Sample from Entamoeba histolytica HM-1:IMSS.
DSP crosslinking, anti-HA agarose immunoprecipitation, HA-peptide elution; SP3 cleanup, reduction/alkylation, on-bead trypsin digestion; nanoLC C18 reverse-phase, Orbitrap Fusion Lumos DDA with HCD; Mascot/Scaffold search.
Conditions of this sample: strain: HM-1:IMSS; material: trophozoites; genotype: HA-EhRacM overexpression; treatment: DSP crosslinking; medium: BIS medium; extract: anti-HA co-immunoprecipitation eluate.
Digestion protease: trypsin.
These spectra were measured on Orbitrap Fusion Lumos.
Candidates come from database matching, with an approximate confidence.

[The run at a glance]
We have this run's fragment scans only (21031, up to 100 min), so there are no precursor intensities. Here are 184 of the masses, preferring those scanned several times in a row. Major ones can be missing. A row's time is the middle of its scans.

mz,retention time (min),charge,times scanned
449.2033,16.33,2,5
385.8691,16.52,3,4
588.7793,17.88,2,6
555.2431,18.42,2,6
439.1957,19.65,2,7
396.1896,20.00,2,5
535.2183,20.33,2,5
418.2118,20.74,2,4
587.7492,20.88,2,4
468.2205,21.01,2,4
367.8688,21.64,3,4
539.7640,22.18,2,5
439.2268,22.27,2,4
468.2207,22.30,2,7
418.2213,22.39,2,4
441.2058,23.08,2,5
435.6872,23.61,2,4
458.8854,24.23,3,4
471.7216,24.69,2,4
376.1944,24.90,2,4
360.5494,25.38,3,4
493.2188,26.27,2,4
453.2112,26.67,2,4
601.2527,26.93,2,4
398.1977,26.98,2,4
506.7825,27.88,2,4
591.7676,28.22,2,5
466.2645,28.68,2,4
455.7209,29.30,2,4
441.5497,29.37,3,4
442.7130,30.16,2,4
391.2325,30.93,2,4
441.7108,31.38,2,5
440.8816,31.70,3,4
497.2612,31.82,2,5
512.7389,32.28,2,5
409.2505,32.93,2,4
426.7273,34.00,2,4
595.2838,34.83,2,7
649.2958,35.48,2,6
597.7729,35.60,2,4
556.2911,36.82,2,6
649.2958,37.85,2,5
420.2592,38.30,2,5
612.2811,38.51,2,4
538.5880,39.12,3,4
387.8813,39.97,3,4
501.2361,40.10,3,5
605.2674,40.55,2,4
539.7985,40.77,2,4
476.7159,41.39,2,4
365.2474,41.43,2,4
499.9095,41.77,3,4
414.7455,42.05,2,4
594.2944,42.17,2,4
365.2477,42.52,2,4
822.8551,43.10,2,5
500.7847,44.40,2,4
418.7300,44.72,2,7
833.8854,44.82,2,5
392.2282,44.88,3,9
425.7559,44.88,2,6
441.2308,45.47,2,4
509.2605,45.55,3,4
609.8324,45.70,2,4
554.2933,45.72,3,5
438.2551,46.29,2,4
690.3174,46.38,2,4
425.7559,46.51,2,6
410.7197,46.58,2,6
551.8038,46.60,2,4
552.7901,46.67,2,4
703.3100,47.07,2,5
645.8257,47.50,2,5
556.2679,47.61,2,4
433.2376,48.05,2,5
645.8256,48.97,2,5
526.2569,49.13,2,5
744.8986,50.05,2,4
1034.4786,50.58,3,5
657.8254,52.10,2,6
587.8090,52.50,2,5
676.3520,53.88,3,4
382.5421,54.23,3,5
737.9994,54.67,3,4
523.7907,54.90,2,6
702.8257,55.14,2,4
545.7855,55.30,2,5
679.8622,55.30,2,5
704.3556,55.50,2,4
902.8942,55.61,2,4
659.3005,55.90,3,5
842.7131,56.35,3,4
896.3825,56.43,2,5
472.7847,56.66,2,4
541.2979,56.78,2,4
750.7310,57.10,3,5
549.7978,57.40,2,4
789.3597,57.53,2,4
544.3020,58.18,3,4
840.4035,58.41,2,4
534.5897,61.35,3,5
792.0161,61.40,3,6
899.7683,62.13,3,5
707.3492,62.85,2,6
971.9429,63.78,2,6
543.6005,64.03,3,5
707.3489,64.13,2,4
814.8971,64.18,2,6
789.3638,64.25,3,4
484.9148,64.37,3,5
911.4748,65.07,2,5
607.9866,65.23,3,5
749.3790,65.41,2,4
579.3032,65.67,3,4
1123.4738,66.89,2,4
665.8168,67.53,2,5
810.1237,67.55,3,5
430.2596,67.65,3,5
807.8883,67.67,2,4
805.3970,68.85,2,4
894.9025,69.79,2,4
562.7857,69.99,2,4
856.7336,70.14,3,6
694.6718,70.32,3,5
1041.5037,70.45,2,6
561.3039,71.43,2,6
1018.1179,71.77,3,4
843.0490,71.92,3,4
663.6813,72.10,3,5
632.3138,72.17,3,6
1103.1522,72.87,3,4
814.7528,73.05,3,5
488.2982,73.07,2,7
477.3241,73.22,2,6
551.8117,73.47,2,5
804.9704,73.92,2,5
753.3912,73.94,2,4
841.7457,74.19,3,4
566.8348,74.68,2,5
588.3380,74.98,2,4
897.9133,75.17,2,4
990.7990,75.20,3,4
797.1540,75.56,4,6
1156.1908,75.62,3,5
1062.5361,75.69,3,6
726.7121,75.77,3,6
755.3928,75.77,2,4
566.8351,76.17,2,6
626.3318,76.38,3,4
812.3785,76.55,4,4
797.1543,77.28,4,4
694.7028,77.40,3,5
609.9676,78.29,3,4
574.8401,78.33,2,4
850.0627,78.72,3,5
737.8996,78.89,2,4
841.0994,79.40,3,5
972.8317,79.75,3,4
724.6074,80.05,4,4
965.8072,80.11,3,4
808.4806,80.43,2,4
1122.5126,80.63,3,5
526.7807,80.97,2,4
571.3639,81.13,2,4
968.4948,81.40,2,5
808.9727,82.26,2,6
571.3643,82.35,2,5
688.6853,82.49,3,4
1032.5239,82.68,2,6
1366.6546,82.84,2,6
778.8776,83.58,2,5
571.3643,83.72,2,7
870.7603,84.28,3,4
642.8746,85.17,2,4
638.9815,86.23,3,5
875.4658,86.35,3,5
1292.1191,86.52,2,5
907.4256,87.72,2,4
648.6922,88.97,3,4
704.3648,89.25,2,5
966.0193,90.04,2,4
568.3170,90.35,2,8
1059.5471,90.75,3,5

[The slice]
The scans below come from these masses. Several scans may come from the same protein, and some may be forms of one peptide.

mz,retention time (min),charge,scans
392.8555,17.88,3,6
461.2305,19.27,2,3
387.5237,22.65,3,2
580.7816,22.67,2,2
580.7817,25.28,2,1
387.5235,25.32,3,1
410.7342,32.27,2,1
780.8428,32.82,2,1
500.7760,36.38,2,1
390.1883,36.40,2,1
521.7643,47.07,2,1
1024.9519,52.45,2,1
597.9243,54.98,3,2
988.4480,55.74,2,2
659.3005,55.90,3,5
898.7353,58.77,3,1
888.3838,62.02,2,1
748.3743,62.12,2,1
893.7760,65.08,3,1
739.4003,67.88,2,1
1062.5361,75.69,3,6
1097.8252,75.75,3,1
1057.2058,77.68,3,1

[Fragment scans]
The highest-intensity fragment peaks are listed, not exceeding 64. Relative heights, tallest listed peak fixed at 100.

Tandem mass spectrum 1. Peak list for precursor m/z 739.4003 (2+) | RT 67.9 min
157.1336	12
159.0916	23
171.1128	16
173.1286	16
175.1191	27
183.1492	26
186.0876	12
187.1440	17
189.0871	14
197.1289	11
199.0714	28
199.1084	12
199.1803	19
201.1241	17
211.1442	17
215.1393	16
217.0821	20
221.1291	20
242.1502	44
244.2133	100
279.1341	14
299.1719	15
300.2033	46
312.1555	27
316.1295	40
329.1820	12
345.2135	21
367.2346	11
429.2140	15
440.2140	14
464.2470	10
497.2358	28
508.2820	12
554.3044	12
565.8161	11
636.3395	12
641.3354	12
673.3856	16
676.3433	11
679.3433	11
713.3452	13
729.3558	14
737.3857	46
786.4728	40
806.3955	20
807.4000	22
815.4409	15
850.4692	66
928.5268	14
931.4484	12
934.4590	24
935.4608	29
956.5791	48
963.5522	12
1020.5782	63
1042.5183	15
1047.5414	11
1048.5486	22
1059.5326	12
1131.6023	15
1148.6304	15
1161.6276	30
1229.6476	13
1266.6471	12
Best candidate: ESLQGILTQM[Oxidation]TLK (prob. 99%)
From: COMM domain-containing protein (EHI_106310, C4M395)
Annotated peaks: 189.0871 (a2); 199.0714 (b2-H2O); 217.0821 (b2); 299.1719 (int. LQG); 312.1555 (b3-H2O); 329.1820 (int. SLQ); 440.2140 (b4-H2O); 497.2358 (b5-H2O); 508.2820 (y4); 565.8161 (y10-H2O 2+); 636.3395 (y5); 673.3856 (y6-CH4SO); 737.3857 (y6); 786.4728 (y7-CH4SO); 850.4692 (y7); 956.5791 (y9-CH4SO); 963.5522 (y8); 1020.5782 (y9); 1131.6023 (y10-NH3); 1148.6304 (y10)

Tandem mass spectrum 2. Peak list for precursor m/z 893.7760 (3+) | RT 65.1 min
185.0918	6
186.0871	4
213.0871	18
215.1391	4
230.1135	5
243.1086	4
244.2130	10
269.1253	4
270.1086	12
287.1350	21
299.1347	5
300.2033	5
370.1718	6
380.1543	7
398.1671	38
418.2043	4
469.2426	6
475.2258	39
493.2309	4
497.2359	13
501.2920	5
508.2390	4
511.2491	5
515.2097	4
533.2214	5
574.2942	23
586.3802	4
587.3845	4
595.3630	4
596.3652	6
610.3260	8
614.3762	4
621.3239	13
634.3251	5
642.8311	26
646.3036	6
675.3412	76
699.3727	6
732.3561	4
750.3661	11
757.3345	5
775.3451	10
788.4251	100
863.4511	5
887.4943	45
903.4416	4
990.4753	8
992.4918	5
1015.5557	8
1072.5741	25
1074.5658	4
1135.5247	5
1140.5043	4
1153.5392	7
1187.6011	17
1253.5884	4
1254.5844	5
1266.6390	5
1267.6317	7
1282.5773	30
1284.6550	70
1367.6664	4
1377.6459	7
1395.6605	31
Best candidate: AASSSELEKSYELPDGQVITVGNER (prob. 99%)
From: Actin (EHI_107290, P11426)
Annotated peaks: 185.0918 (int. PD-CO); 186.0871 (int. GQ); 213.0871 (int. PD); 215.1391 (int. IT); 230.1135 (b3); 270.1086 (int. PDG); 287.1350 (y2-NH3); 299.1347 (b4-H2O); 398.1671 (int. PDGQ); 418.2043 (y3); 475.2258 (y4); 493.2309 (int. SYEL); 497.2359 (int. PDGQV); 508.2390 (int. EKSY); 515.2097 (b6-H2O); 533.2214 (b6); 574.2942 (y5); 642.8311 (y12 2+); 646.3036 (b7); 675.3412 (y6); 699.3727 (y13 2+); 757.3345 (b8-H2O); 775.3451 (b8); 788.4251 (y7); 887.4943 (y8); 903.4416 (b9); 990.4753 (b10); 1015.5557 (y9); 1072.5741 (y10); 1135.5247 (b11-H2O); 1153.5392 (b11); 1187.6011 (y11); 1254.5844 (a12); 1266.6390 (y12-H2O); 1267.6317 (y12-NH3); 1282.5773 (b12); 1284.6550 (y12); 1367.6664 (a13); 1377.6459 (b13-H2O); 1395.6605 (b13)

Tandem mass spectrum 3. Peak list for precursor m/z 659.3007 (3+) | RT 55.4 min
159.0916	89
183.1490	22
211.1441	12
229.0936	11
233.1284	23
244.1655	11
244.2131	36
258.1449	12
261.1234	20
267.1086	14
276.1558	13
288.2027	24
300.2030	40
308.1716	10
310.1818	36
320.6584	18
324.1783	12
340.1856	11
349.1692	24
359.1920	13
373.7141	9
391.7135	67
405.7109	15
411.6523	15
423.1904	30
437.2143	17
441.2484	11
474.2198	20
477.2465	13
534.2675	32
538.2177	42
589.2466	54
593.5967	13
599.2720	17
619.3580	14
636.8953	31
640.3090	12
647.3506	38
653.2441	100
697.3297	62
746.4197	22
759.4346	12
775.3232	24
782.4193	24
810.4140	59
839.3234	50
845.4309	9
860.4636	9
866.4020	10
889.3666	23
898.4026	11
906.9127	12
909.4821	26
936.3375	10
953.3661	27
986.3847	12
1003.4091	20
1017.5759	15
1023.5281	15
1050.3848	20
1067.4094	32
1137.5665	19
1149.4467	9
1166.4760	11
Best candidate: YPIEHGIVNNWDDM[Oxidation]EK (prob. 99%)
From: Actin (EHI_107290, P11426)
Annotated peaks: 159.0916 (W immonium); 183.1490 (int. PI-CO); 211.1441 (int. PI); 229.0936 (int. NN); 233.1284 (a2); 258.1449 (y2-H2O); 261.1234 (b2); 267.1086 (int. EH); 276.1558 (y2); 308.1716 (int. HGI); 320.6584 (b5 2+); 340.1856 (int. PIE); 349.1692 (b6 2+); 359.1920 (y3-CH4SO); 405.7109 (b7 2+); 411.6523 (y6-NH3 2+); 423.1904 (y3); 437.2143 (int. IEHG); 441.2484 (int. IVNN); 474.2198 (y4-CH4SO); 477.2465 (int. PIEH); 534.2675 (int. PIEHG); 538.2177 (y4); 589.2466 (y5-CH4SO); 640.3090 (b5); 647.3506 (int. PIEHGI); 653.2441 (y5); 697.3297 (b6); 775.3232 (y6-CH4SO); 782.4193 (a7); 810.4140 (b7); 839.3234 (y6); 889.3666 (y7-CH4SO); 898.4026 (y15-NH3 2+); 906.9127 (y15 2+); 909.4821 (b8); 936.3375 (y7-NH3); 953.3661 (y7); 1003.4091 (y8-CH4SO); 1023.5281 (b9); 1050.3848 (y8-NH3); 1067.4094 (y8); 1137.5665 (b10); 1149.4467 (y9-NH3); 1166.4760 (y9)

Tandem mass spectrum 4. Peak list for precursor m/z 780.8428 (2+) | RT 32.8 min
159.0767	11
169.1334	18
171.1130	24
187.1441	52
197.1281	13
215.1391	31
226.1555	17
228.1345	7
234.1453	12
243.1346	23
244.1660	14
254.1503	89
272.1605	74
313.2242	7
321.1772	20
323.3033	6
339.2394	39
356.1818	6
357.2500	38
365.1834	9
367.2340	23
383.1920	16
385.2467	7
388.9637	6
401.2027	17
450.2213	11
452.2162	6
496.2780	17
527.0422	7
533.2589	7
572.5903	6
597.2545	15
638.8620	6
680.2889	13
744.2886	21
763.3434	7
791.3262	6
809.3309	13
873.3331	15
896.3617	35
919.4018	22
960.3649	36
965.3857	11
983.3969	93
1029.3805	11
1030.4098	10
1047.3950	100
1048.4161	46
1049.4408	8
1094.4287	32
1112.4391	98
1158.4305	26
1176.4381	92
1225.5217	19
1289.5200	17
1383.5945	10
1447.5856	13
Best candidate: LGTIESSEM[Oxidation]M[Oxidation]ESSK (prob. 99%)
From: Ras family protein (EHI_152210, C4LSQ9)
Annotated peaks: 159.0767 (int. GT); 171.1130 (b2); 187.1441 (int. TI-CO); 197.1281 (int. TI-H2O); 215.1391 (int. TI); 234.1453 (y2); 243.1346 (int. IE); 244.1660 (a3); 254.1503 (b3-H2O); 272.1605 (b3); 321.1772 (y3); 357.2500 (a4); 367.2340 (b4-H2O); 385.2467 (b4); 401.2027 (int. GTIE); 450.2213 (y4); 496.2780 (b5-H2O); 533.2589 (y5-CH4SO); 597.2545 (y5); 680.2889 (y6-CH4SO); 744.2886 (y6); 809.3309 (y7-CH4SO); 873.3331 (y7); 896.3617 (y8-CH4SO); 960.3649 (y8); 983.3969 (y9-CH4SO); 1029.3805 (y9-H2O); 1047.3950 (y9); 1112.4391 (y10-CH4SO); 1158.4305 (y10-H2O); 1176.4381 (y10); 1225.5217 (y11-CH4SO); 1289.5200 (y11); 1383.5945 (y13-CH4SO); 1447.5856 (y13)

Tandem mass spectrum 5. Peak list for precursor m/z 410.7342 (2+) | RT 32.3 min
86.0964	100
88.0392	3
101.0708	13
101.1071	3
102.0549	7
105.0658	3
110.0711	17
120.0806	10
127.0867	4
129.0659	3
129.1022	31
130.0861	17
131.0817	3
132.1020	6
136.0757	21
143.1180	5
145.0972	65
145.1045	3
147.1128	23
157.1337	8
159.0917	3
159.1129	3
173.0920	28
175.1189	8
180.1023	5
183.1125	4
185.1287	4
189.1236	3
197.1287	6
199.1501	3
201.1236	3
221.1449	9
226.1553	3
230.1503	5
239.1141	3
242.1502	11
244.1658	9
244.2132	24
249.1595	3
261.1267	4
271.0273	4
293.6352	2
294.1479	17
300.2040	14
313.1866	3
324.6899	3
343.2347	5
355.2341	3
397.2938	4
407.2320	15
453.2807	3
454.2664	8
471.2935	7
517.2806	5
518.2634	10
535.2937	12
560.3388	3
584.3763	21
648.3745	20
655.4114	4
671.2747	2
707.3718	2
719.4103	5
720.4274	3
Best candidate: TAIQIM[Oxidation]K (prob. 99%)
From: COMM domain-containing protein (EHI_106310, C4M395)
Annotated peaks: 86.0964 (L/I immonium); 101.0708 (Q immonium); 101.1071 (K immonium); 129.1022 (y1-H2O); 130.0861 (y1-NH3); 145.0972 (a2); 147.1128 (y1); 157.1337 (int. AI-CO); 173.0920 (b2); 185.1287 (int. AI); 230.1503 (y2-CH4SO); 242.1502 (int. IQ); 261.1267 (int. IM[Oxidation]); 294.1479 (y2); 313.1866 (int. AIQ); 324.6899 (y5 2+); 343.2347 (y3-CH4SO); 355.2341 (int. IQI); 407.2320 (y3); 471.2935 (y4-CH4SO); 517.2806 (y4-H2O); 518.2634 (y4-NH3); 535.2937 (y4); 584.3763 (y5-CH4SO); 648.3745 (y5); 655.4114 (y6-CH4SO); 719.4103 (y6)

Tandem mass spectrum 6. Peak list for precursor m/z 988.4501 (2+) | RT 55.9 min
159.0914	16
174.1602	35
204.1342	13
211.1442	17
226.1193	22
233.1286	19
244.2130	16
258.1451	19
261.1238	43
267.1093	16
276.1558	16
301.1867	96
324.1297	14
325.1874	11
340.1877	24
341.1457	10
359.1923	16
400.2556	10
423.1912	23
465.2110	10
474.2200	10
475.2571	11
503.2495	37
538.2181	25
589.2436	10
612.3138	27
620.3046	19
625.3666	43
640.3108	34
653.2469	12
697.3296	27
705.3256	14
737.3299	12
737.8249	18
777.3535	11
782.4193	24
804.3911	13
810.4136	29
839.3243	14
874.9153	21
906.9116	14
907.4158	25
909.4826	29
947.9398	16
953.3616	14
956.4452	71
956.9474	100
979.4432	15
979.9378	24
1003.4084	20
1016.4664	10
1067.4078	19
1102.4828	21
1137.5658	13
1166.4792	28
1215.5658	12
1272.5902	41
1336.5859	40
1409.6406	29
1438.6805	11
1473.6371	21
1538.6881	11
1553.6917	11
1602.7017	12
The same neutral mass as scan 3, in a different charge state. Recurring here: that scan's y3, y4, y5, y6, y7, y8, y9 and y15 2+.
Best candidate: YPIEHGIVNNWDDM[Oxidation]EK (prob. 99%)
From: Actin (EHI_107290, P11426)
Annotated peaks: 159.0914 (W immonium); 211.1442 (int. PI); 233.1286 (a2); 258.1451 (y2-H2O); 261.1238 (b2); 267.1093 (int. EH); 276.1558 (y2); 324.1297 (int. EHG); 340.1877 (int. PIE); 359.1923 (y3-CH4SO); 423.1912 (y3); 474.2200 (y4-CH4SO); 475.2571 (a4); 503.2495 (b4); 538.2181 (y4); 589.2436 (y5-CH4SO); 612.3138 (a5); 640.3108 (b5); 653.2469 (y5); 697.3296 (b6); 705.3256 (y12-CH4SO 2+); 737.3299 (y12 2+); 737.8249 (y12 2+ 13C); 777.3535 (b13 2+); 782.4193 (a7); 810.4136 (b7); 839.3243 (y6); 874.9153 (y15-CH4SO 2+); 906.9116 (y15 2+); 907.4158 (y15 2+ 13C); 909.4826 (b8); 953.3616 (y7); 956.4452 (precursor-CH4SO 2+); 956.9474 (precursor-CH4SO 2+ 13C); 979.4432 (precursor-H2O 2+); 979.9378 (precursor-NH3 2+); 1003.4084 (y8-CH4SO); 1067.4078 (y8); 1102.4828 (y9-CH4SO); 1137.5658 (b10); 1166.4792 (y9); 1215.5658 (y10-CH4SO); 1272.5902 (y11-CH4SO); 1336.5859 (y11); 1409.6406 (y12-CH4SO); 1438.6805 (b12); 1473.6371 (y12); 1538.6881 (y13-CH4SO); 1553.6917 (b13); 1602.7017 (y13)

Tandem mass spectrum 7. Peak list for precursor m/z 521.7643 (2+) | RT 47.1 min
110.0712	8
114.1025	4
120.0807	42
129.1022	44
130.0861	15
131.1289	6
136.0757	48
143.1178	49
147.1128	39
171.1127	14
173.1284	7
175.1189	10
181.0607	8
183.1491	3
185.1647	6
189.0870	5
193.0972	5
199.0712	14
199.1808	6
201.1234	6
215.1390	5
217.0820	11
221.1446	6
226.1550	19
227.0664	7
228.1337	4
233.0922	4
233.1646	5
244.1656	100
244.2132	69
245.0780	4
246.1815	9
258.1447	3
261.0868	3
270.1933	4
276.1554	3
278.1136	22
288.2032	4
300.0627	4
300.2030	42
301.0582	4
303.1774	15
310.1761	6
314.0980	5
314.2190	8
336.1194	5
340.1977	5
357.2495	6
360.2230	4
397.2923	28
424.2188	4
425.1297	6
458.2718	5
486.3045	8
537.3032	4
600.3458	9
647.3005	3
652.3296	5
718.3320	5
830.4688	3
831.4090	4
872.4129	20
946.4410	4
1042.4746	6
Best candidate: AVGYDLNYK (prob. 99%)
From: Ras family protein (EHI_152210, C4LSQ9)
Annotated peaks: 129.1022 (y1-H2O); 130.0861 (y1-NH3); 136.0757 (Y immonium); 143.1178 (a2); 147.1128 (y1); 171.1127 (b2); 228.1337 (b3); 310.1761 (y2); 336.1194 (int. GYD); 424.2188 (y3); 537.3032 (y4); 652.3296 (y5); 872.4129 (y7)

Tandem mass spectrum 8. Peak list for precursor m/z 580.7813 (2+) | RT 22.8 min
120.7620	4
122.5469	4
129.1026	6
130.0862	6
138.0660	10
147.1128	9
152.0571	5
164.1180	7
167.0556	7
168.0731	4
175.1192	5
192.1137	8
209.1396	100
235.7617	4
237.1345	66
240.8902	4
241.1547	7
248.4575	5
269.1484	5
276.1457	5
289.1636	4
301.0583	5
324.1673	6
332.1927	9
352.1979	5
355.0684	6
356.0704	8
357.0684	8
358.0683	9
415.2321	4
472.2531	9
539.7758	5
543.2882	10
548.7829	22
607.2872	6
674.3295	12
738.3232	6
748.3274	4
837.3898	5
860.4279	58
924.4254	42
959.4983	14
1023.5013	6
Best candidate: HVSVMAGM[Oxidation]GQK (prob. 95%); alternatively HVSVM[Oxidation]AGMGQK (prob. 5%)
From: Actin (EHI_107290, P11426)
Annotated peaks for the leading candidate: 129.1026 (y1-H2O); 130.0862 (y1-NH3); 147.1128 (y1); 209.1396 (a2); 237.1345 (b2); 324.1673 (b3); 332.1927 (y3); 415.2321 (y4-CH4SO); 472.2531 (y5-CH4SO); 543.2882 (y6-CH4SO); 548.7829 (precursor-CH4SO 2+); 607.2872 (y6); 674.3295 (y7-CH4SO); 738.3232 (y7); 837.3898 (y8); 860.4279 (y9-CH4SO); 924.4254 (y9); 959.4983 (y10-CH4SO); 1023.5013 (y10)

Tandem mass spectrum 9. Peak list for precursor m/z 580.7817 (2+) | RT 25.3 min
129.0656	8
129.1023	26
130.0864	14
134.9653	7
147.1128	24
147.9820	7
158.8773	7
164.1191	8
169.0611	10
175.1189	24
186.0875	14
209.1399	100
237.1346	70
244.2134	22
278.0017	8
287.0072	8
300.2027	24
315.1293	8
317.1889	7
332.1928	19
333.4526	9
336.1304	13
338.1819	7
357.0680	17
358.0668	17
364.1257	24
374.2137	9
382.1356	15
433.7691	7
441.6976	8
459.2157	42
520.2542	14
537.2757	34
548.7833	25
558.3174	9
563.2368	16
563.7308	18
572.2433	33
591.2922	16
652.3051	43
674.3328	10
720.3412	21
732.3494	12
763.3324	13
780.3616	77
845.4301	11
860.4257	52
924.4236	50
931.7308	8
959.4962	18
Same precursor as scan 8, but 2 min later. A modification may sit on another residue here, which would move the fragments between the two sites. Recurring here: scan 8's b2, y1, y3 and y9.
Best candidate: HVSVM[Oxidation]AGMGQK (prob. 98%)
From: Actin (EHI_107290, P11426)
Annotated peaks: 129.1023 (y1-H2O); 130.0864 (y1-NH3); 147.1128 (y1); 209.1399 (a2); 237.1346 (b2); 332.1928 (y3); 520.2542 (y5); 548.7833 (precursor-CH4SO 2+); 591.2922 (y6); 674.3328 (y7-CH4SO); 860.4257 (y9-CH4SO); 924.4236 (y9); 959.4962 (y10-CH4SO)

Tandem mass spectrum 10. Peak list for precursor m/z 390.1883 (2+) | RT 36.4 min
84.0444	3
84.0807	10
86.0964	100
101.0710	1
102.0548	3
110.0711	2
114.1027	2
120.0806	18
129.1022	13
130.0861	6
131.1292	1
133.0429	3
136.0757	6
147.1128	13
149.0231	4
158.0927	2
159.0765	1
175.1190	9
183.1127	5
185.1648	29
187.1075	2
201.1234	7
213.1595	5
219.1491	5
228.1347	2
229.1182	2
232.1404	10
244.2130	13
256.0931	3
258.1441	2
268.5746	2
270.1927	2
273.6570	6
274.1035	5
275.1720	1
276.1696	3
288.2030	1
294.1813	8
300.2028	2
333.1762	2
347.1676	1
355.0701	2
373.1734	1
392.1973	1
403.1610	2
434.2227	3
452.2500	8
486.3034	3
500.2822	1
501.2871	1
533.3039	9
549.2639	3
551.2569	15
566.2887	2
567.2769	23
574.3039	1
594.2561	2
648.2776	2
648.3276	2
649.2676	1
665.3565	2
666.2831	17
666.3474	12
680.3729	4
Best candidate: IDGFDGR (prob. 95%)
From: Ras family protein (EHI_152210, C4LSQ9)
Annotated peaks: 86.0964 (L/I immonium); 120.0806 (F immonium); 158.0927 (y1-NH3); 175.1190 (y1); 201.1234 (a2); 229.1182 (b2); 232.1404 (y2); 258.1441 (a3); 347.1676 (y3); 551.2569 (y5); 648.2776 (y6-H2O); 666.2831 (y6)

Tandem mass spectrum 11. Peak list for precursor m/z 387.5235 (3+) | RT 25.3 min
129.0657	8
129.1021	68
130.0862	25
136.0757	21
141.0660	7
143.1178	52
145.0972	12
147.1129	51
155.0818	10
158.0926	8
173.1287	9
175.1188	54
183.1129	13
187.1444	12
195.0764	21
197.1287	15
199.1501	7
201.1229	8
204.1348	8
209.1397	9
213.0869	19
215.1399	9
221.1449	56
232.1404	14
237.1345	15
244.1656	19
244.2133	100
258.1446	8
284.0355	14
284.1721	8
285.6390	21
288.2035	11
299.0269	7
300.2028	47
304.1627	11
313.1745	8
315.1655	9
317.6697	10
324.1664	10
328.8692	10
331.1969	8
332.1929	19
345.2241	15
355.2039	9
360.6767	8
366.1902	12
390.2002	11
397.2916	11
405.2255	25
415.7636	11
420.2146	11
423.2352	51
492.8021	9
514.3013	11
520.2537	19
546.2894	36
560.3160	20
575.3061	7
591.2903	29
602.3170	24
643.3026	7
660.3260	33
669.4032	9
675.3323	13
Same neutral mass as scan 9, in a different charge state and at about the same time. Shared peaks include scan 9's b2, y1, y3, y5 and y6.
Best candidate: HVSVM[Oxidation]AGMGQK (prob. 99%)
From: Actin (EHI_107290, P11426)
Annotated peaks: 129.1021 (y1-H2O); 130.0862 (y1-NH3); 147.1129 (y1); 209.1397 (a2); 237.1345 (b2); 258.1446 (y2-NH3); 285.6390 (b5 2+); 315.1655 (y3-NH3); 324.1664 (b3); 332.1929 (y3); 366.1902 (precursor-CH4SO 3+); 405.2255 (b4-H2O); 423.2352 (b4); 520.2537 (y5); 591.2903 (y6)

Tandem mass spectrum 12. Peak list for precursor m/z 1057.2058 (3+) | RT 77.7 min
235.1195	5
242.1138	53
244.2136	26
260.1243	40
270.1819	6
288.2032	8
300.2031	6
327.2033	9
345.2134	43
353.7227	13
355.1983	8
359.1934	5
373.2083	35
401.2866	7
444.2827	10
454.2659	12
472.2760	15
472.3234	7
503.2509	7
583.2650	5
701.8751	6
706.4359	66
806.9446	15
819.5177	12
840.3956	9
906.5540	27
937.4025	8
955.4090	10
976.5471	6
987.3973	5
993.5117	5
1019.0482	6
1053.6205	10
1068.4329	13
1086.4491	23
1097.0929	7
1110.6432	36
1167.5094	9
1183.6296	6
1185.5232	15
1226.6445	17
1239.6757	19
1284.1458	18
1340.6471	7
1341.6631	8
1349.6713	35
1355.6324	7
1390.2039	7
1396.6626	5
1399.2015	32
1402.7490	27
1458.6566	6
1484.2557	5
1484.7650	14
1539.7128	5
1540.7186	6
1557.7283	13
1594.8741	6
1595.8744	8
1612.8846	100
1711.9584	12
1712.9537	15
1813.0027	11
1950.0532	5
Best candidate: TTGIVMDSGDGVSHTVPIYEGFSLPHAILR (prob. 99%)
From: Actin (EHI_107290, P11426)
Annotated peaks: 235.1195 (int. PH); 242.1138 (b3-H2O); 260.1243 (b3); 270.1819 (int. GIV); 288.2032 (y2); 345.2134 (a4); 353.7227 (y6 2+); 355.1983 (b4-H2O); 373.2083 (b4); 401.2866 (y3); 444.2827 (a5); 454.2659 (b5-H2O); 472.2760 (b5); 472.3234 (y4); 503.2509 (int. PIYE); 701.8751 (y12 2+); 706.4359 (y6); 806.9446 (y14 2+); 819.5177 (y7); 906.5540 (y8); 1019.0482 (y18 2+); 1053.6205 (y9); 1097.0929 (y20 2+); 1110.6432 (y10); 1226.6445 (y23 2+); 1239.6757 (y11); 1284.1458 (y24 2+); 1340.6471 (b26-H2O 2+); 1390.2039 (y26-H2O 2+); 1399.2015 (y26 2+); 1402.7490 (y12); 1458.6566 (b15); 1484.2557 (y28 2+); 1484.7650 (y28 2+ 13C); 1539.7128 (b16-H2O); 1540.7186 (b16-H2O 13C); 1557.7283 (b16); 1594.8741 (y14-H2O); 1595.8744 (y14-H2O 13C); 1612.8846 (y14); 1711.9584 (y15); 1712.9537 (y15 13C); 1813.0027 (y16); 1950.0532 (y17)

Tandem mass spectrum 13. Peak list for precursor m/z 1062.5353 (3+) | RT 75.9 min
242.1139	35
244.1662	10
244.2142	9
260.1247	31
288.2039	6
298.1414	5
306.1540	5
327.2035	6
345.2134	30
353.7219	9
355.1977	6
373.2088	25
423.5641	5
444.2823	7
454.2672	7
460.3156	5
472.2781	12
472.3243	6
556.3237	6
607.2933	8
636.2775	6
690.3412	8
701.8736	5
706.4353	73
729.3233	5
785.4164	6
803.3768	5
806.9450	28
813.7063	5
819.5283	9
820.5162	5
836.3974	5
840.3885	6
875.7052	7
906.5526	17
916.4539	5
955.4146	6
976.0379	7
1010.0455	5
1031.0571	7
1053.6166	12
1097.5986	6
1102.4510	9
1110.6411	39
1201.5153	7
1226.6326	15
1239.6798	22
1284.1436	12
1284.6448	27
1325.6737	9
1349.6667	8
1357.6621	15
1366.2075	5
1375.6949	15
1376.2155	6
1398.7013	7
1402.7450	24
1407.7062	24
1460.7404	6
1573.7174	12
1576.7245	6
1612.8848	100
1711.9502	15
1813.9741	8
Compared with scan 12, the neutral mass is about 15.99 Da heavier. Recurring here: scan 12's y11, y12, y12 2+, y14, y14 2+, y15, y23 2+ and y24 2+. Shifted by that mass: that scan's b16 to 1573.7174.
Best candidate: TTGIVM[Oxidation]DSGDGVSHTVPIYEGFSLPHAILR (prob. 99%)
From: Actin (EHI_107290, P11426)
Annotated peaks: 242.1139 (b3-H2O); 260.1247 (b3); 288.2039 (y2); 306.1540 (int. PHA); 345.2134 (y6-NH3 2+); 353.7219 (y6 2+); 355.1977 (b4-H2O); 373.2088 (b4); 444.2823 (a5); 454.2672 (b5-H2O); 472.2781 (b5); 472.3243 (y4); 701.8736 (y12 2+); 706.4353 (y6); 806.9450 (y14 2+); 819.5283 (y7); 906.5526 (y8); 1010.0455 (y18-H2O 2+); 1053.6166 (y9); 1110.6411 (y10); 1226.6326 (y23 2+); 1239.6798 (y11); 1284.1436 (y24 2+); 1284.6448 (y24 2+ 13C); 1398.7013 (y26-NH3 2+); 1402.7450 (y12); 1573.7174 (b16); 1612.8848 (y14); 1711.9502 (y15)

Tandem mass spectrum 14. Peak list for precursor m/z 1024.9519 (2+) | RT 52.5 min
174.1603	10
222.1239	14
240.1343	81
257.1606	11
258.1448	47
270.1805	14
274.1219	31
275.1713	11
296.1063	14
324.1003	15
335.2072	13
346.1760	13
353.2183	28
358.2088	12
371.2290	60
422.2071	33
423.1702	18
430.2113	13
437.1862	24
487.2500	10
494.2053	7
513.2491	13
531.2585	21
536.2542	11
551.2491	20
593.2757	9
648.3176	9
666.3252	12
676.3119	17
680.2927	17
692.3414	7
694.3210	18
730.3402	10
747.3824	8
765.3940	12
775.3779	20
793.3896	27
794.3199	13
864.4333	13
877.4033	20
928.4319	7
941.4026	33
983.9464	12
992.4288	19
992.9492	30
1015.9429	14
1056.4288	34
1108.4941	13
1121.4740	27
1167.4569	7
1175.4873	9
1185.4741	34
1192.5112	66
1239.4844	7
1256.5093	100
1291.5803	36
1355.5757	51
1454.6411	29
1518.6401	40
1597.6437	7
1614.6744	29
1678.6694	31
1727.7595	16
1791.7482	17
Best candidate: EKLC[Carbamidomethyl]YVAEDFNEEM[Oxidation]QK (prob. 99%)
From: Actin (EHI_107290, P11426)
Annotated peaks: 240.1343 (b2-H2O); 257.1606 (y2-H2O); 258.1448 (b2); 274.1219 (int. LC[Carbamidomethyl]); 275.1713 (y2); 296.1063 (int. C[Carbamidomethyl]Y-CO); 324.1003 (int. C[Carbamidomethyl]Y); 353.2183 (b3-H2O); 358.2088 (y3-CH4SO); 371.2290 (b3); 422.2071 (y3); 423.1702 (int. C[Carbamidomethyl]YV); 437.1862 (int. LC[Carbamidomethyl]Y); 487.2500 (y4-CH4SO); 494.2053 (int. C[Carbamidomethyl]YVA); 513.2491 (b4-H2O); 531.2585 (b4); 536.2542 (int. LC[Carbamidomethyl]YV); 551.2491 (y4); 666.3252 (a5); 676.3119 (b5-H2O); 680.2927 (y5); 694.3210 (b5); 730.3402 (y6-CH4SO); 765.3940 (a6); 775.3779 (b6-H2O); 793.3896 (b6); 864.4333 (b7); 877.4033 (y7-CH4SO); 941.4026 (y7); 992.4288 (y8-CH4SO); 992.9492 (precursor-CH4SO 2+); 1015.9429 (precursor-H2O 2+); 1056.4288 (y8); 1108.4941 (b9); 1121.4740 (y9-CH4SO); 1167.4569 (y9-H2O); 1185.4741 (y9); 1192.5112 (y10-CH4SO); 1239.4844 (y10-NH3); 1256.5093 (y10); 1291.5803 (y11-CH4SO); 1355.5757 (y11); 1454.6411 (y12-CH4SO); 1518.6401 (y12); 1614.6744 (y13-CH4SO); 1678.6694 (y13); 1727.7595 (y14-CH4SO); 1791.7482 (y14)

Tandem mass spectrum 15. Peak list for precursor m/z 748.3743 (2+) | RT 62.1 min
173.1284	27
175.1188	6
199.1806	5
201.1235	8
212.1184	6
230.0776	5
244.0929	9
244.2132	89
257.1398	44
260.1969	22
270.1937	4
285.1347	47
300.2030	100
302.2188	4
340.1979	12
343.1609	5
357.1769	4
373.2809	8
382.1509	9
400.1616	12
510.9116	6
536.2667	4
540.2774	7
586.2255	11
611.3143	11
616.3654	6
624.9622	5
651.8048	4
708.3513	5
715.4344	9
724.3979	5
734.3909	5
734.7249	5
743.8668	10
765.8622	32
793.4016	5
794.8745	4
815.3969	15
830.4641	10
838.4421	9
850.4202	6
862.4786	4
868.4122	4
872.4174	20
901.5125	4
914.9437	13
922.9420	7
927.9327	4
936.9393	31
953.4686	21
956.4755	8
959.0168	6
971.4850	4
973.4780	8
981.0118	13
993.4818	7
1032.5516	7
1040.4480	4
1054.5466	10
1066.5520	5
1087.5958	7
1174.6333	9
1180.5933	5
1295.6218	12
Best candidate: SIDNLDNLATTYR (prob. 99%)
From: Ras family protein (EHI_152210, C4LSQ9)
Annotated peaks: 173.1284 (a2); 175.1188 (y1); 201.1235 (b2); 540.2774 (y4); 611.3143 (y5); 724.3979 (y6); 838.4421 (y7); 868.4122 (b8-NH3); 953.4686 (y8); 956.4755 (b9); 1066.5520 (y9); 1180.5933 (y10); 1295.6218 (y11)

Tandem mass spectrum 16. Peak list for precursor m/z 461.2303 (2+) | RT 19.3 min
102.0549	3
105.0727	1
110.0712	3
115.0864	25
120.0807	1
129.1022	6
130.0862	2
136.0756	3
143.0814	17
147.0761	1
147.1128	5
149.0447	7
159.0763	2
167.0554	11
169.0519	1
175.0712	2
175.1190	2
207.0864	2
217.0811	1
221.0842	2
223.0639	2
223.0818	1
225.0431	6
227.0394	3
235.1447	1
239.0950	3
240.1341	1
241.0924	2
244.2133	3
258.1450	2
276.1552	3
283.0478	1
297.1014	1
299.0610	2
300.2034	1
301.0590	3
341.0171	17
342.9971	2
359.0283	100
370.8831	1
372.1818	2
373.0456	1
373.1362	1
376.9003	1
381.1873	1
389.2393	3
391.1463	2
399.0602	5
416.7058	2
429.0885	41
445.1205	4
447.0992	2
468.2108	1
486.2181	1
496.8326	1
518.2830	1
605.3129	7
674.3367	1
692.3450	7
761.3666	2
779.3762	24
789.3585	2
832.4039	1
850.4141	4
Best candidate: AASSSELEK (prob. 99%)
From: Actin (EHI_107290, P11426)
Annotated peaks: 102.0549 (E immonium); 115.0864 (a2); 129.1022 (y1-H2O); 130.0862 (y1-NH3); 143.0814 (b2); 147.1128 (y1); 258.1450 (y2-H2O); 276.1552 (y2); 381.1873 (y7-H2O 2+); 389.2393 (y3); 391.1463 (int. SSSE); 416.7058 (y8-H2O 2+); 518.2830 (y4); 605.3129 (y5); 674.3367 (y6-H2O); 692.3450 (y6); 761.3666 (y7-H2O); 779.3762 (y7); 832.4039 (y8-H2O); 850.4141 (y8)

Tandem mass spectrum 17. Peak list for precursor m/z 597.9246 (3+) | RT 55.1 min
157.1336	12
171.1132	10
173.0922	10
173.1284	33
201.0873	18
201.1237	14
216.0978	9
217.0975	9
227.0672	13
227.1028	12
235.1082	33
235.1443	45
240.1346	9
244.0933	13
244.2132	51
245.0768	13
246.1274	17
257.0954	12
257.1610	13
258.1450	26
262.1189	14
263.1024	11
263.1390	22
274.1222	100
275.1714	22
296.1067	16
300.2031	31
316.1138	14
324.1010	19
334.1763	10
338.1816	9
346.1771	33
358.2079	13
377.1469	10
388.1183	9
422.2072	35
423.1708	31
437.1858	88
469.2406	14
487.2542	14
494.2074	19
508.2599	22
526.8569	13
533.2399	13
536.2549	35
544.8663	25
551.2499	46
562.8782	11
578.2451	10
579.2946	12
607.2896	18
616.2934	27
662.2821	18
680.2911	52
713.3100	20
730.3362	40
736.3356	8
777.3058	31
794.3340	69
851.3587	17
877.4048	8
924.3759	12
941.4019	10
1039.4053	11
Relative to scan 14, the neutral mass is about 257.14 Da lighter. The peaks in common include that scan's y2, y3, y4, y5 and y7. Moved by the same mass: scan 14's b4 to 274.1222 (b2 here), b5 to 437.1858 (b3 here), b6 to 536.2549 (b4 here), b7 to 607.2896 (b5 here), b9 to 851.3587 (b7 here).
Best candidate: LC[Carbamidomethyl]YVAEDFNEEM[Oxidation]QK (prob. 99%)
From: Actin (EHI_107290, P11426)
Annotated peaks: 171.1132 (int. VA); 173.0922 (int. AE-CO); 201.0873 (int. AE); 216.0978 (int. NE-CO); 227.0672 (int. ED-H2O); 235.1082 (int. DF-CO); 235.1443 (int. YV-CO); 244.0933 (int. NE); 245.0768 (int. ED); 246.1274 (a2); 257.1610 (y2-H2O); 258.1450 (y2-NH3); 262.1189 (int. FN); 263.1024 (int. DF); 263.1390 (int. YV); 274.1222 (b2); 275.1714 (y2); 296.1067 (int. C[Carbamidomethyl]Y-CO); 316.1138 (int. AED); 324.1010 (int. C[Carbamidomethyl]Y); 334.1763 (int. YVA); 358.2079 (y3-CH4SO); 377.1469 (int. DFN); 422.2072 (y3); 423.1708 (int. C[Carbamidomethyl]YV); 437.1858 (b3); 487.2542 (y4-CH4SO); 494.2074 (int. C[Carbamidomethyl]YVA); 508.2599 (a4); 533.2399 (y4-H2O); 536.2549 (b4); 551.2499 (y4); 579.2946 (a5); 607.2896 (b5); 616.2934 (y5-CH4SO); 662.2821 (y5-H2O); 680.2911 (y5); 730.3362 (y6-CH4SO); 736.3356 (b6); 777.3058 (y6-NH3); 794.3340 (y6); 851.3587 (b7); 877.4048 (y7-CH4SO); 924.3759 (y7-NH3); 941.4019 (y7); 1039.4053 (y8-NH3)

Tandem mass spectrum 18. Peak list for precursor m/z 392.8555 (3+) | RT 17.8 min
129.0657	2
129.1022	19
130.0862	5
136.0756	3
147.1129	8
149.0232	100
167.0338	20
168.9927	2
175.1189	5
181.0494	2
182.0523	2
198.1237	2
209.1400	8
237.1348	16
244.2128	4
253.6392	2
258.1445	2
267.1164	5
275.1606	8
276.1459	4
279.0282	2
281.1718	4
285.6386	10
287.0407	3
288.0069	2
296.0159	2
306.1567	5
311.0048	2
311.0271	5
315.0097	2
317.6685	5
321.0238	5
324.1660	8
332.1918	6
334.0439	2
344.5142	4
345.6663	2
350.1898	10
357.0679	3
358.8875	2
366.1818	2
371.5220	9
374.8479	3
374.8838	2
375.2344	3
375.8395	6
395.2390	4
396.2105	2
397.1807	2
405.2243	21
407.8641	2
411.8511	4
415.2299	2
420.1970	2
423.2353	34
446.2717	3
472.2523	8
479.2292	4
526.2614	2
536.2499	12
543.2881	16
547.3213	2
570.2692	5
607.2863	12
Against scan 9, the neutral mass is about 16.00 Da heavier. Shared peaks include scan 9's b2, y1 and y3. Shifted by that mass: that scan's y5 to 536.2499, y6 to 607.2863.
Best candidate: HVSVM[Oxidation]AGM[Oxidation]GQK (prob. 99%)
From: Actin (EHI_107290, P11426)
Annotated peaks: 129.1022 (y1-H2O); 130.0862 (y1-NH3); 147.1129 (y1); 209.1400 (a2); 237.1348 (b2); 258.1445 (y2-NH3); 285.6386 (b5 2+); 306.1567 (b3-H2O); 324.1660 (b3); 332.1918 (y3); 371.5220 (precursor-CH4SO 3+); 395.2390 (a4); 405.2243 (b4-H2O); 415.2299 (y4-CH4SO); 423.2353 (b4); 472.2523 (y5-CH4SO); 479.2292 (y4); 536.2499 (y5); 543.2881 (y6-CH4SO); 570.2692 (b5); 607.2863 (y6)

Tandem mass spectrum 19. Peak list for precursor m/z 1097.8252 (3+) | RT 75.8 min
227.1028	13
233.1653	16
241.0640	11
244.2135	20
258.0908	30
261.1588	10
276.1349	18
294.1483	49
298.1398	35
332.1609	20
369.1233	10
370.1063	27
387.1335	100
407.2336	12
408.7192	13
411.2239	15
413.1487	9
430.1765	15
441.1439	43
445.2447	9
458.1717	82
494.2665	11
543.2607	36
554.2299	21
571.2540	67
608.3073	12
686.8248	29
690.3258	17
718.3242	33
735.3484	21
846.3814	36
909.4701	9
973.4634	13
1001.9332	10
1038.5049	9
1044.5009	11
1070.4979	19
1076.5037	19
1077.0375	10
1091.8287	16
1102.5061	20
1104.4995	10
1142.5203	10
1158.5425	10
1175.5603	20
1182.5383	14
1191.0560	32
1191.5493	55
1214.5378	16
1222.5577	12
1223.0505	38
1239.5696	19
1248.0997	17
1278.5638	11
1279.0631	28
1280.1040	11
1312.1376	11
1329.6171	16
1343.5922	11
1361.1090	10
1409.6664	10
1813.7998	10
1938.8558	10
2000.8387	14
Best candidate: C[Carbamidomethyl]PEALFQPSFLGMEC[Carbamidomethyl]NGIHETTYNSIM[Oxidation]K at M+1 (prob. 95%)
From: Actin (EHI_107290, P11426)
Annotated peaks: 227.1028 (int. PE); 233.1653 (int. LF-CO); 258.0908 (b2); 261.1588 (int. LF); 276.1349 (int. FQ); 294.1483 (y2); 298.1398 (int. PEA); 332.1609 (int. PSF); 369.1233 (b3-H2O); 387.1335 (b3); 407.2336 (y3); 411.2239 (int. PEAL); 430.1765 (a4); 445.2447 (int. PSFL); 458.1717 (b4); 494.2665 (y4); 543.2607 (a5); 571.2540 (b5); 608.3073 (y5); 690.3258 (a6); 718.3242 (b6); 846.3814 (b7); 909.4701 (y8-CH4SO); 973.4634 (y8); 1038.5049 (y9-CH4SO); 1091.8287 (precursor-NH3 3+); 1102.5061 (y9); 1191.0560 (y21-CH4SO 2+); 1191.5493 (y21-CH4SO 2+ 13C); 1214.5378 (y21-NH3 2+); 1223.0505 (y21 2+); 1239.5696 (y10); 1278.5638 (y22-NH3 2+); 1279.0631 (y22-NH3 2+ 13C); 1329.6171 (b12-H2O); 1409.6664 (y12); 2000.8387 (y17)

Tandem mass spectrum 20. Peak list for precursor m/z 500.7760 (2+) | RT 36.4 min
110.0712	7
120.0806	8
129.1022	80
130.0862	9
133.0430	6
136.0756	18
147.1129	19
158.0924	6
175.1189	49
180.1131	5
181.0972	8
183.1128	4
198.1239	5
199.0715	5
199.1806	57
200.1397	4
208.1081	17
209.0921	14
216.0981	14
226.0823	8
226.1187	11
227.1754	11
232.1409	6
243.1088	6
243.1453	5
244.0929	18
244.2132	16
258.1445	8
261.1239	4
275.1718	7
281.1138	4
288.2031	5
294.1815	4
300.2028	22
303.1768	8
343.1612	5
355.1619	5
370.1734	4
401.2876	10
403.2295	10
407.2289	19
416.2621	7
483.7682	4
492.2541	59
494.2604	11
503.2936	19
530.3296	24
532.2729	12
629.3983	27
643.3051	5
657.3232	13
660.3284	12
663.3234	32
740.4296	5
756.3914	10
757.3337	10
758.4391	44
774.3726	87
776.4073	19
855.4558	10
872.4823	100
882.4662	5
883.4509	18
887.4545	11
Best candidate: LINQEIDR (prob. 99%)
From: Ras family protein (EHI_152210, C4LSQ9)
Annotated peaks: 158.0924 (y1-NH3); 175.1189 (y1); 199.1806 (a2); 227.1754 (b2); 403.2295 (y3); 532.2729 (y4); 643.3051 (y5-NH3); 660.3284 (y5); 774.3726 (y6); 887.4545 (y7)
Likely co-fragmented peptide: KNEVELIR (2+), giving 243.1453 (b2); 288.2031 (y2); 401.2876 (y3); 530.3296 (y4); 629.3983 (y5); 758.4391 (y6); 872.4823 (y7)

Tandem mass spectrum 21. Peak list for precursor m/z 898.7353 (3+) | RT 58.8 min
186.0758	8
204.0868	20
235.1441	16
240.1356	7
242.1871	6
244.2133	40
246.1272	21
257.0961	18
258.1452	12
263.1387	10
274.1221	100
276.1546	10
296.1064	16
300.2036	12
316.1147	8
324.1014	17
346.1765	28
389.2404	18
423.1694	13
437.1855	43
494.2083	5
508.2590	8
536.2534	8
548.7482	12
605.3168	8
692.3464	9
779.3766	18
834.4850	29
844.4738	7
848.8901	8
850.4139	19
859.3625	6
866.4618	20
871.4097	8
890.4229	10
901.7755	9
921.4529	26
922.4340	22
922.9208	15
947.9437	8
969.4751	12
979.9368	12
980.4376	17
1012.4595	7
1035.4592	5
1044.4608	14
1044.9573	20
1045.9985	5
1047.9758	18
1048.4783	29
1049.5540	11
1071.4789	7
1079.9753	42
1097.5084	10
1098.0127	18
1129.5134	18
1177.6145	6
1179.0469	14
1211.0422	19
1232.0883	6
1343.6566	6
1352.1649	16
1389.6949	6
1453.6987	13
Relative to scan 17, this peptide measures about 902.43 Da heavier. Shared peaks include that scan's b2, b3 and b4. Shifted by that mass: scan 17's y2 to 1177.6145 (y11 here), y4 to 1453.6987 (y13 here).
Best candidate: LC[Carbamidomethyl]YVAEDFNEEM[Oxidation]QKAASSSELEK (prob. 99%)
From: Actin (EHI_107290, P11426)
Annotated peaks: 235.1441 (int. YV-CO); 246.1272 (a2); 258.1452 (y2-H2O); 263.1387 (int. YV); 274.1221 (b2); 276.1546 (y2); 296.1064 (int. C[Carbamidomethyl]Y-CO); 316.1147 (int. AED); 324.1014 (int. C[Carbamidomethyl]Y); 389.2404 (y3); 423.1694 (int. C[Carbamidomethyl]YV); 437.1855 (b3); 494.2083 (int. C[Carbamidomethyl]YVA); 508.2590 (a4); 536.2534 (b4); 605.3168 (y5); 692.3464 (y6); 779.3766 (y7); 848.8901 (y15 2+); 850.4139 (y8); 890.4229 (y16-CH4SO 2+); 921.4529 (y9); 922.4340 (y16 2+); 947.9437 (y17-CH4SO 2+); 979.9368 (y17 2+); 980.4376 (y17 2+ 13C); 1012.4595 (y18-CH4SO 2+); 1035.4592 (y18-H2O 2+); 1044.4608 (y18 2+); 1044.9573 (y18 2+ 13C); 1047.9758 (y19-CH4SO 2+); 1048.4783 (y19-CH4SO 2+ 13C); 1049.5540 (y10); 1079.9753 (y19 2+); 1097.5084 (y20-CH4SO 2+); 1098.0127 (y20-CH4SO 2+ 13C); 1129.5134 (y20 2+); 1177.6145 (y11); 1179.0469 (y21-CH4SO 2+); 1211.0422 (y21 2+); 1389.6949 (y13-CH4SO); 1453.6987 (y13)

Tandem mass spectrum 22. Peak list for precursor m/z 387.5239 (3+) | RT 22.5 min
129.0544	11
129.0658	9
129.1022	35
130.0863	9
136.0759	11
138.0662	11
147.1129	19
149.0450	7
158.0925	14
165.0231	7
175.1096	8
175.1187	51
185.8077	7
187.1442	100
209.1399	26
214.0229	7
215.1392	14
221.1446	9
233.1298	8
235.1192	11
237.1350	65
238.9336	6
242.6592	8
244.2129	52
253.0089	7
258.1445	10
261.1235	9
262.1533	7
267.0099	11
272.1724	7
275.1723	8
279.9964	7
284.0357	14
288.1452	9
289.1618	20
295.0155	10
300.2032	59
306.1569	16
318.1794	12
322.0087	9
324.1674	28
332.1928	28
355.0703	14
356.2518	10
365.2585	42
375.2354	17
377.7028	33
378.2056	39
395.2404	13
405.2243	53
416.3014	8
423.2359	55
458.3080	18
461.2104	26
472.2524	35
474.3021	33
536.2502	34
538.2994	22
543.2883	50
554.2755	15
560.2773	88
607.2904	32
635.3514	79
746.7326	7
The same neutral mass as scan 9, in a different charge state, but 3 min earlier. A modification may sit on another residue here, which would move the fragments between the two sites. Shared peaks include that scan's b2, y1 and y3.
Best candidate: HVSVMAGM[Oxidation]GQK (prob. 99%)
From: Actin (EHI_107290, P11426)
Annotated peaks: 129.1022 (y1-H2O); 130.0863 (y1-NH3); 147.1129 (y1); 209.1399 (a2); 237.1350 (b2); 258.1445 (y2-NH3); 275.1723 (y2); 306.1569 (b3-H2O); 324.1674 (b3); 332.1928 (y3); 395.2404 (a4); 405.2243 (b4-H2O); 423.2359 (b4); 472.2524 (y5-CH4SO); 536.2502 (y5); 543.2883 (y6-CH4SO); 554.2755 (b5); 607.2904 (y6)

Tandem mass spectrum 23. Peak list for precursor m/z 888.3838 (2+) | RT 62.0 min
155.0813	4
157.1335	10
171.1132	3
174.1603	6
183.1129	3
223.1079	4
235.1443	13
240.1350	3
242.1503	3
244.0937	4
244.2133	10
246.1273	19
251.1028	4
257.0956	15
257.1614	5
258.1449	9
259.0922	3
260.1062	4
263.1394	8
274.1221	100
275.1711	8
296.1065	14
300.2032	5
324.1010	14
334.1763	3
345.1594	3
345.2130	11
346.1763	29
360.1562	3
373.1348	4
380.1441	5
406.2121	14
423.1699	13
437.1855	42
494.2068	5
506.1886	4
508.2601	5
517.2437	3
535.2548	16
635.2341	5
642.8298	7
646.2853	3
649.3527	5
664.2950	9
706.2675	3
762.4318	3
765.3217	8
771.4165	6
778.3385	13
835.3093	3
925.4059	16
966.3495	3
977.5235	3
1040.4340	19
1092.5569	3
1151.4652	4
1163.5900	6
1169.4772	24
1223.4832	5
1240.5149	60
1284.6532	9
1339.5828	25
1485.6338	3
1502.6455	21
Compared with scan 17, the neutral mass is about 16.00 Da lighter. Shared peaks include scan 17's b2, b3 and y2. Moved by the same mass: that scan's y3 to 406.2121, y4 to 535.2548, y5 to 664.2950, y6 to 778.3385, y7 to 925.4059.
Best candidate: LC[Carbamidomethyl]YVAEDFNEEMQK (prob. 99%)
From: Actin (EHI_107290, P11426)
Annotated peaks: 171.1132 (int. VA); 235.1443 (int. YV-CO); 244.0937 (int. NE); 246.1273 (a2); 257.1614 (y2-H2O); 258.1449 (y2-NH3); 259.0922 (int. EE); 260.1062 (int. MQ); 263.1394 (int. YV); 274.1221 (b2); 275.1711 (y2); 296.1065 (int. C[Carbamidomethyl]Y-CO); 324.1010 (int. C[Carbamidomethyl]Y); 334.1763 (int. YVA); 373.1348 (int. NEE); 406.2121 (y3); 423.1699 (int. C[Carbamidomethyl]YV); 437.1855 (b3); 494.2068 (int. C[Carbamidomethyl]YVA); 506.1886 (int. EDFN); 517.2437 (y4-H2O); 535.2548 (y4); 646.2853 (y5-H2O); 664.2950 (y5); 778.3385 (y6); 925.4059 (y7); 1040.4340 (y8); 1151.4652 (y9-H2O); 1169.4772 (y9); 1240.5149 (y10); 1339.5828 (y11); 1502.6455 (y12)

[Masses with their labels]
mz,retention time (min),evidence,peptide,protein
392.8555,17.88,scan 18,HVSVM[Oxidation]AGM[Oxidation]GQK,EHI_107290
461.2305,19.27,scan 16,AASSSELEK,EHI_107290
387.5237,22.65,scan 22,HVSVMAGM[Oxidation]GQK,EHI_107290
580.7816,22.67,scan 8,HVSVMAGM[Oxidation]GQK (site uncertain),EHI_107290
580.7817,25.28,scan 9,HVSVM[Oxidation]AGMGQK,EHI_107290
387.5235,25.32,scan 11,HVSVM[Oxidation]AGMGQK,EHI_107290
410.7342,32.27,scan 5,TAIQIM[Oxidation]K,COMM domain-containing protein (C4M395)
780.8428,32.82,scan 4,LGTIESSEM[Oxidation]M[Oxidation]ESSK,Ras family protein (C4LSQ9)
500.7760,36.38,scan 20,LINQEIDR,Ras family protein (C4LSQ9)
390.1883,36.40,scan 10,IDGFDGR,Ras family protein (C4LSQ9)
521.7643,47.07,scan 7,AVGYDLNYK,Ras family protein (C4LSQ9)
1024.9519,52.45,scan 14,EKLC[Carbamidomethyl]YVAEDFNEEM[Oxidation]QK,EHI_107290
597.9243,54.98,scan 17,LC[Carbamidomethyl]YVAEDFNEEM[Oxidation]QK,EHI_107290
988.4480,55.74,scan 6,YPIEHGIVNNWDDM[Oxidation]EK,EHI_107290
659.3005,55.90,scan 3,YPIEHGIVNNWDDM[Oxidation]EK,EHI_107290
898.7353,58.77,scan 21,LC[Carbamidomethyl]YVAEDFNEEM[Oxidation]QKAASSSELEK,EHI_107290
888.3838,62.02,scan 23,LC[Carbamidomethyl]YVAEDFNEEMQK,EHI_107290
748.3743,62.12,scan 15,SIDNLDNLATTYR,Ras family protein (C4LSQ9)
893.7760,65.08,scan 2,AASSSELEKSYELPDGQVITVGNER,EHI_107290
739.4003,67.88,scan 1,ESLQGILTQM[Oxidation]TLK,COMM domain-containing protein (C4M395)
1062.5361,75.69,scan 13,TTGIVM[Oxidation]DSGDGVSHTVPIYEGFSLPHAILR,EHI_107290
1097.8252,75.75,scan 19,C[Carbamidomethyl]PEALFQPSFLGMEC[Carbamidomethyl]NGIHETTYNSIM[Oxidation]K at M+1,EHI_107290
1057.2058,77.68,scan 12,TTGIVMDSGDGVSHTVPIYEGFSLPHAILR,EHI_107290

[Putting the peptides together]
- Scans 1 and 5: 2 peptides of COMM domain-containing protein (EHI_106310, C4M395). These scans cover residues 116-128 and 186-192 of its 196 residues.
- Scans 2, 3, 6, 8, 9, 11, 12, 13, 14, 16, 17, 18, 19, 21, 22 and 23: 9 peptides of Actin (EHI_107290, P11426). These scans cover residues 41-51, 70-85, 149-178, 215-255 and 258-285 of its 376 residues.
- Scans 4, 7, 10, 15 and 20: 5 peptides of Ras family protein (EHI_152210, C4LSQ9). These scans cover residues 98-104, 268-275, 312-324, 335-343 and 468-481 of its 499 residues.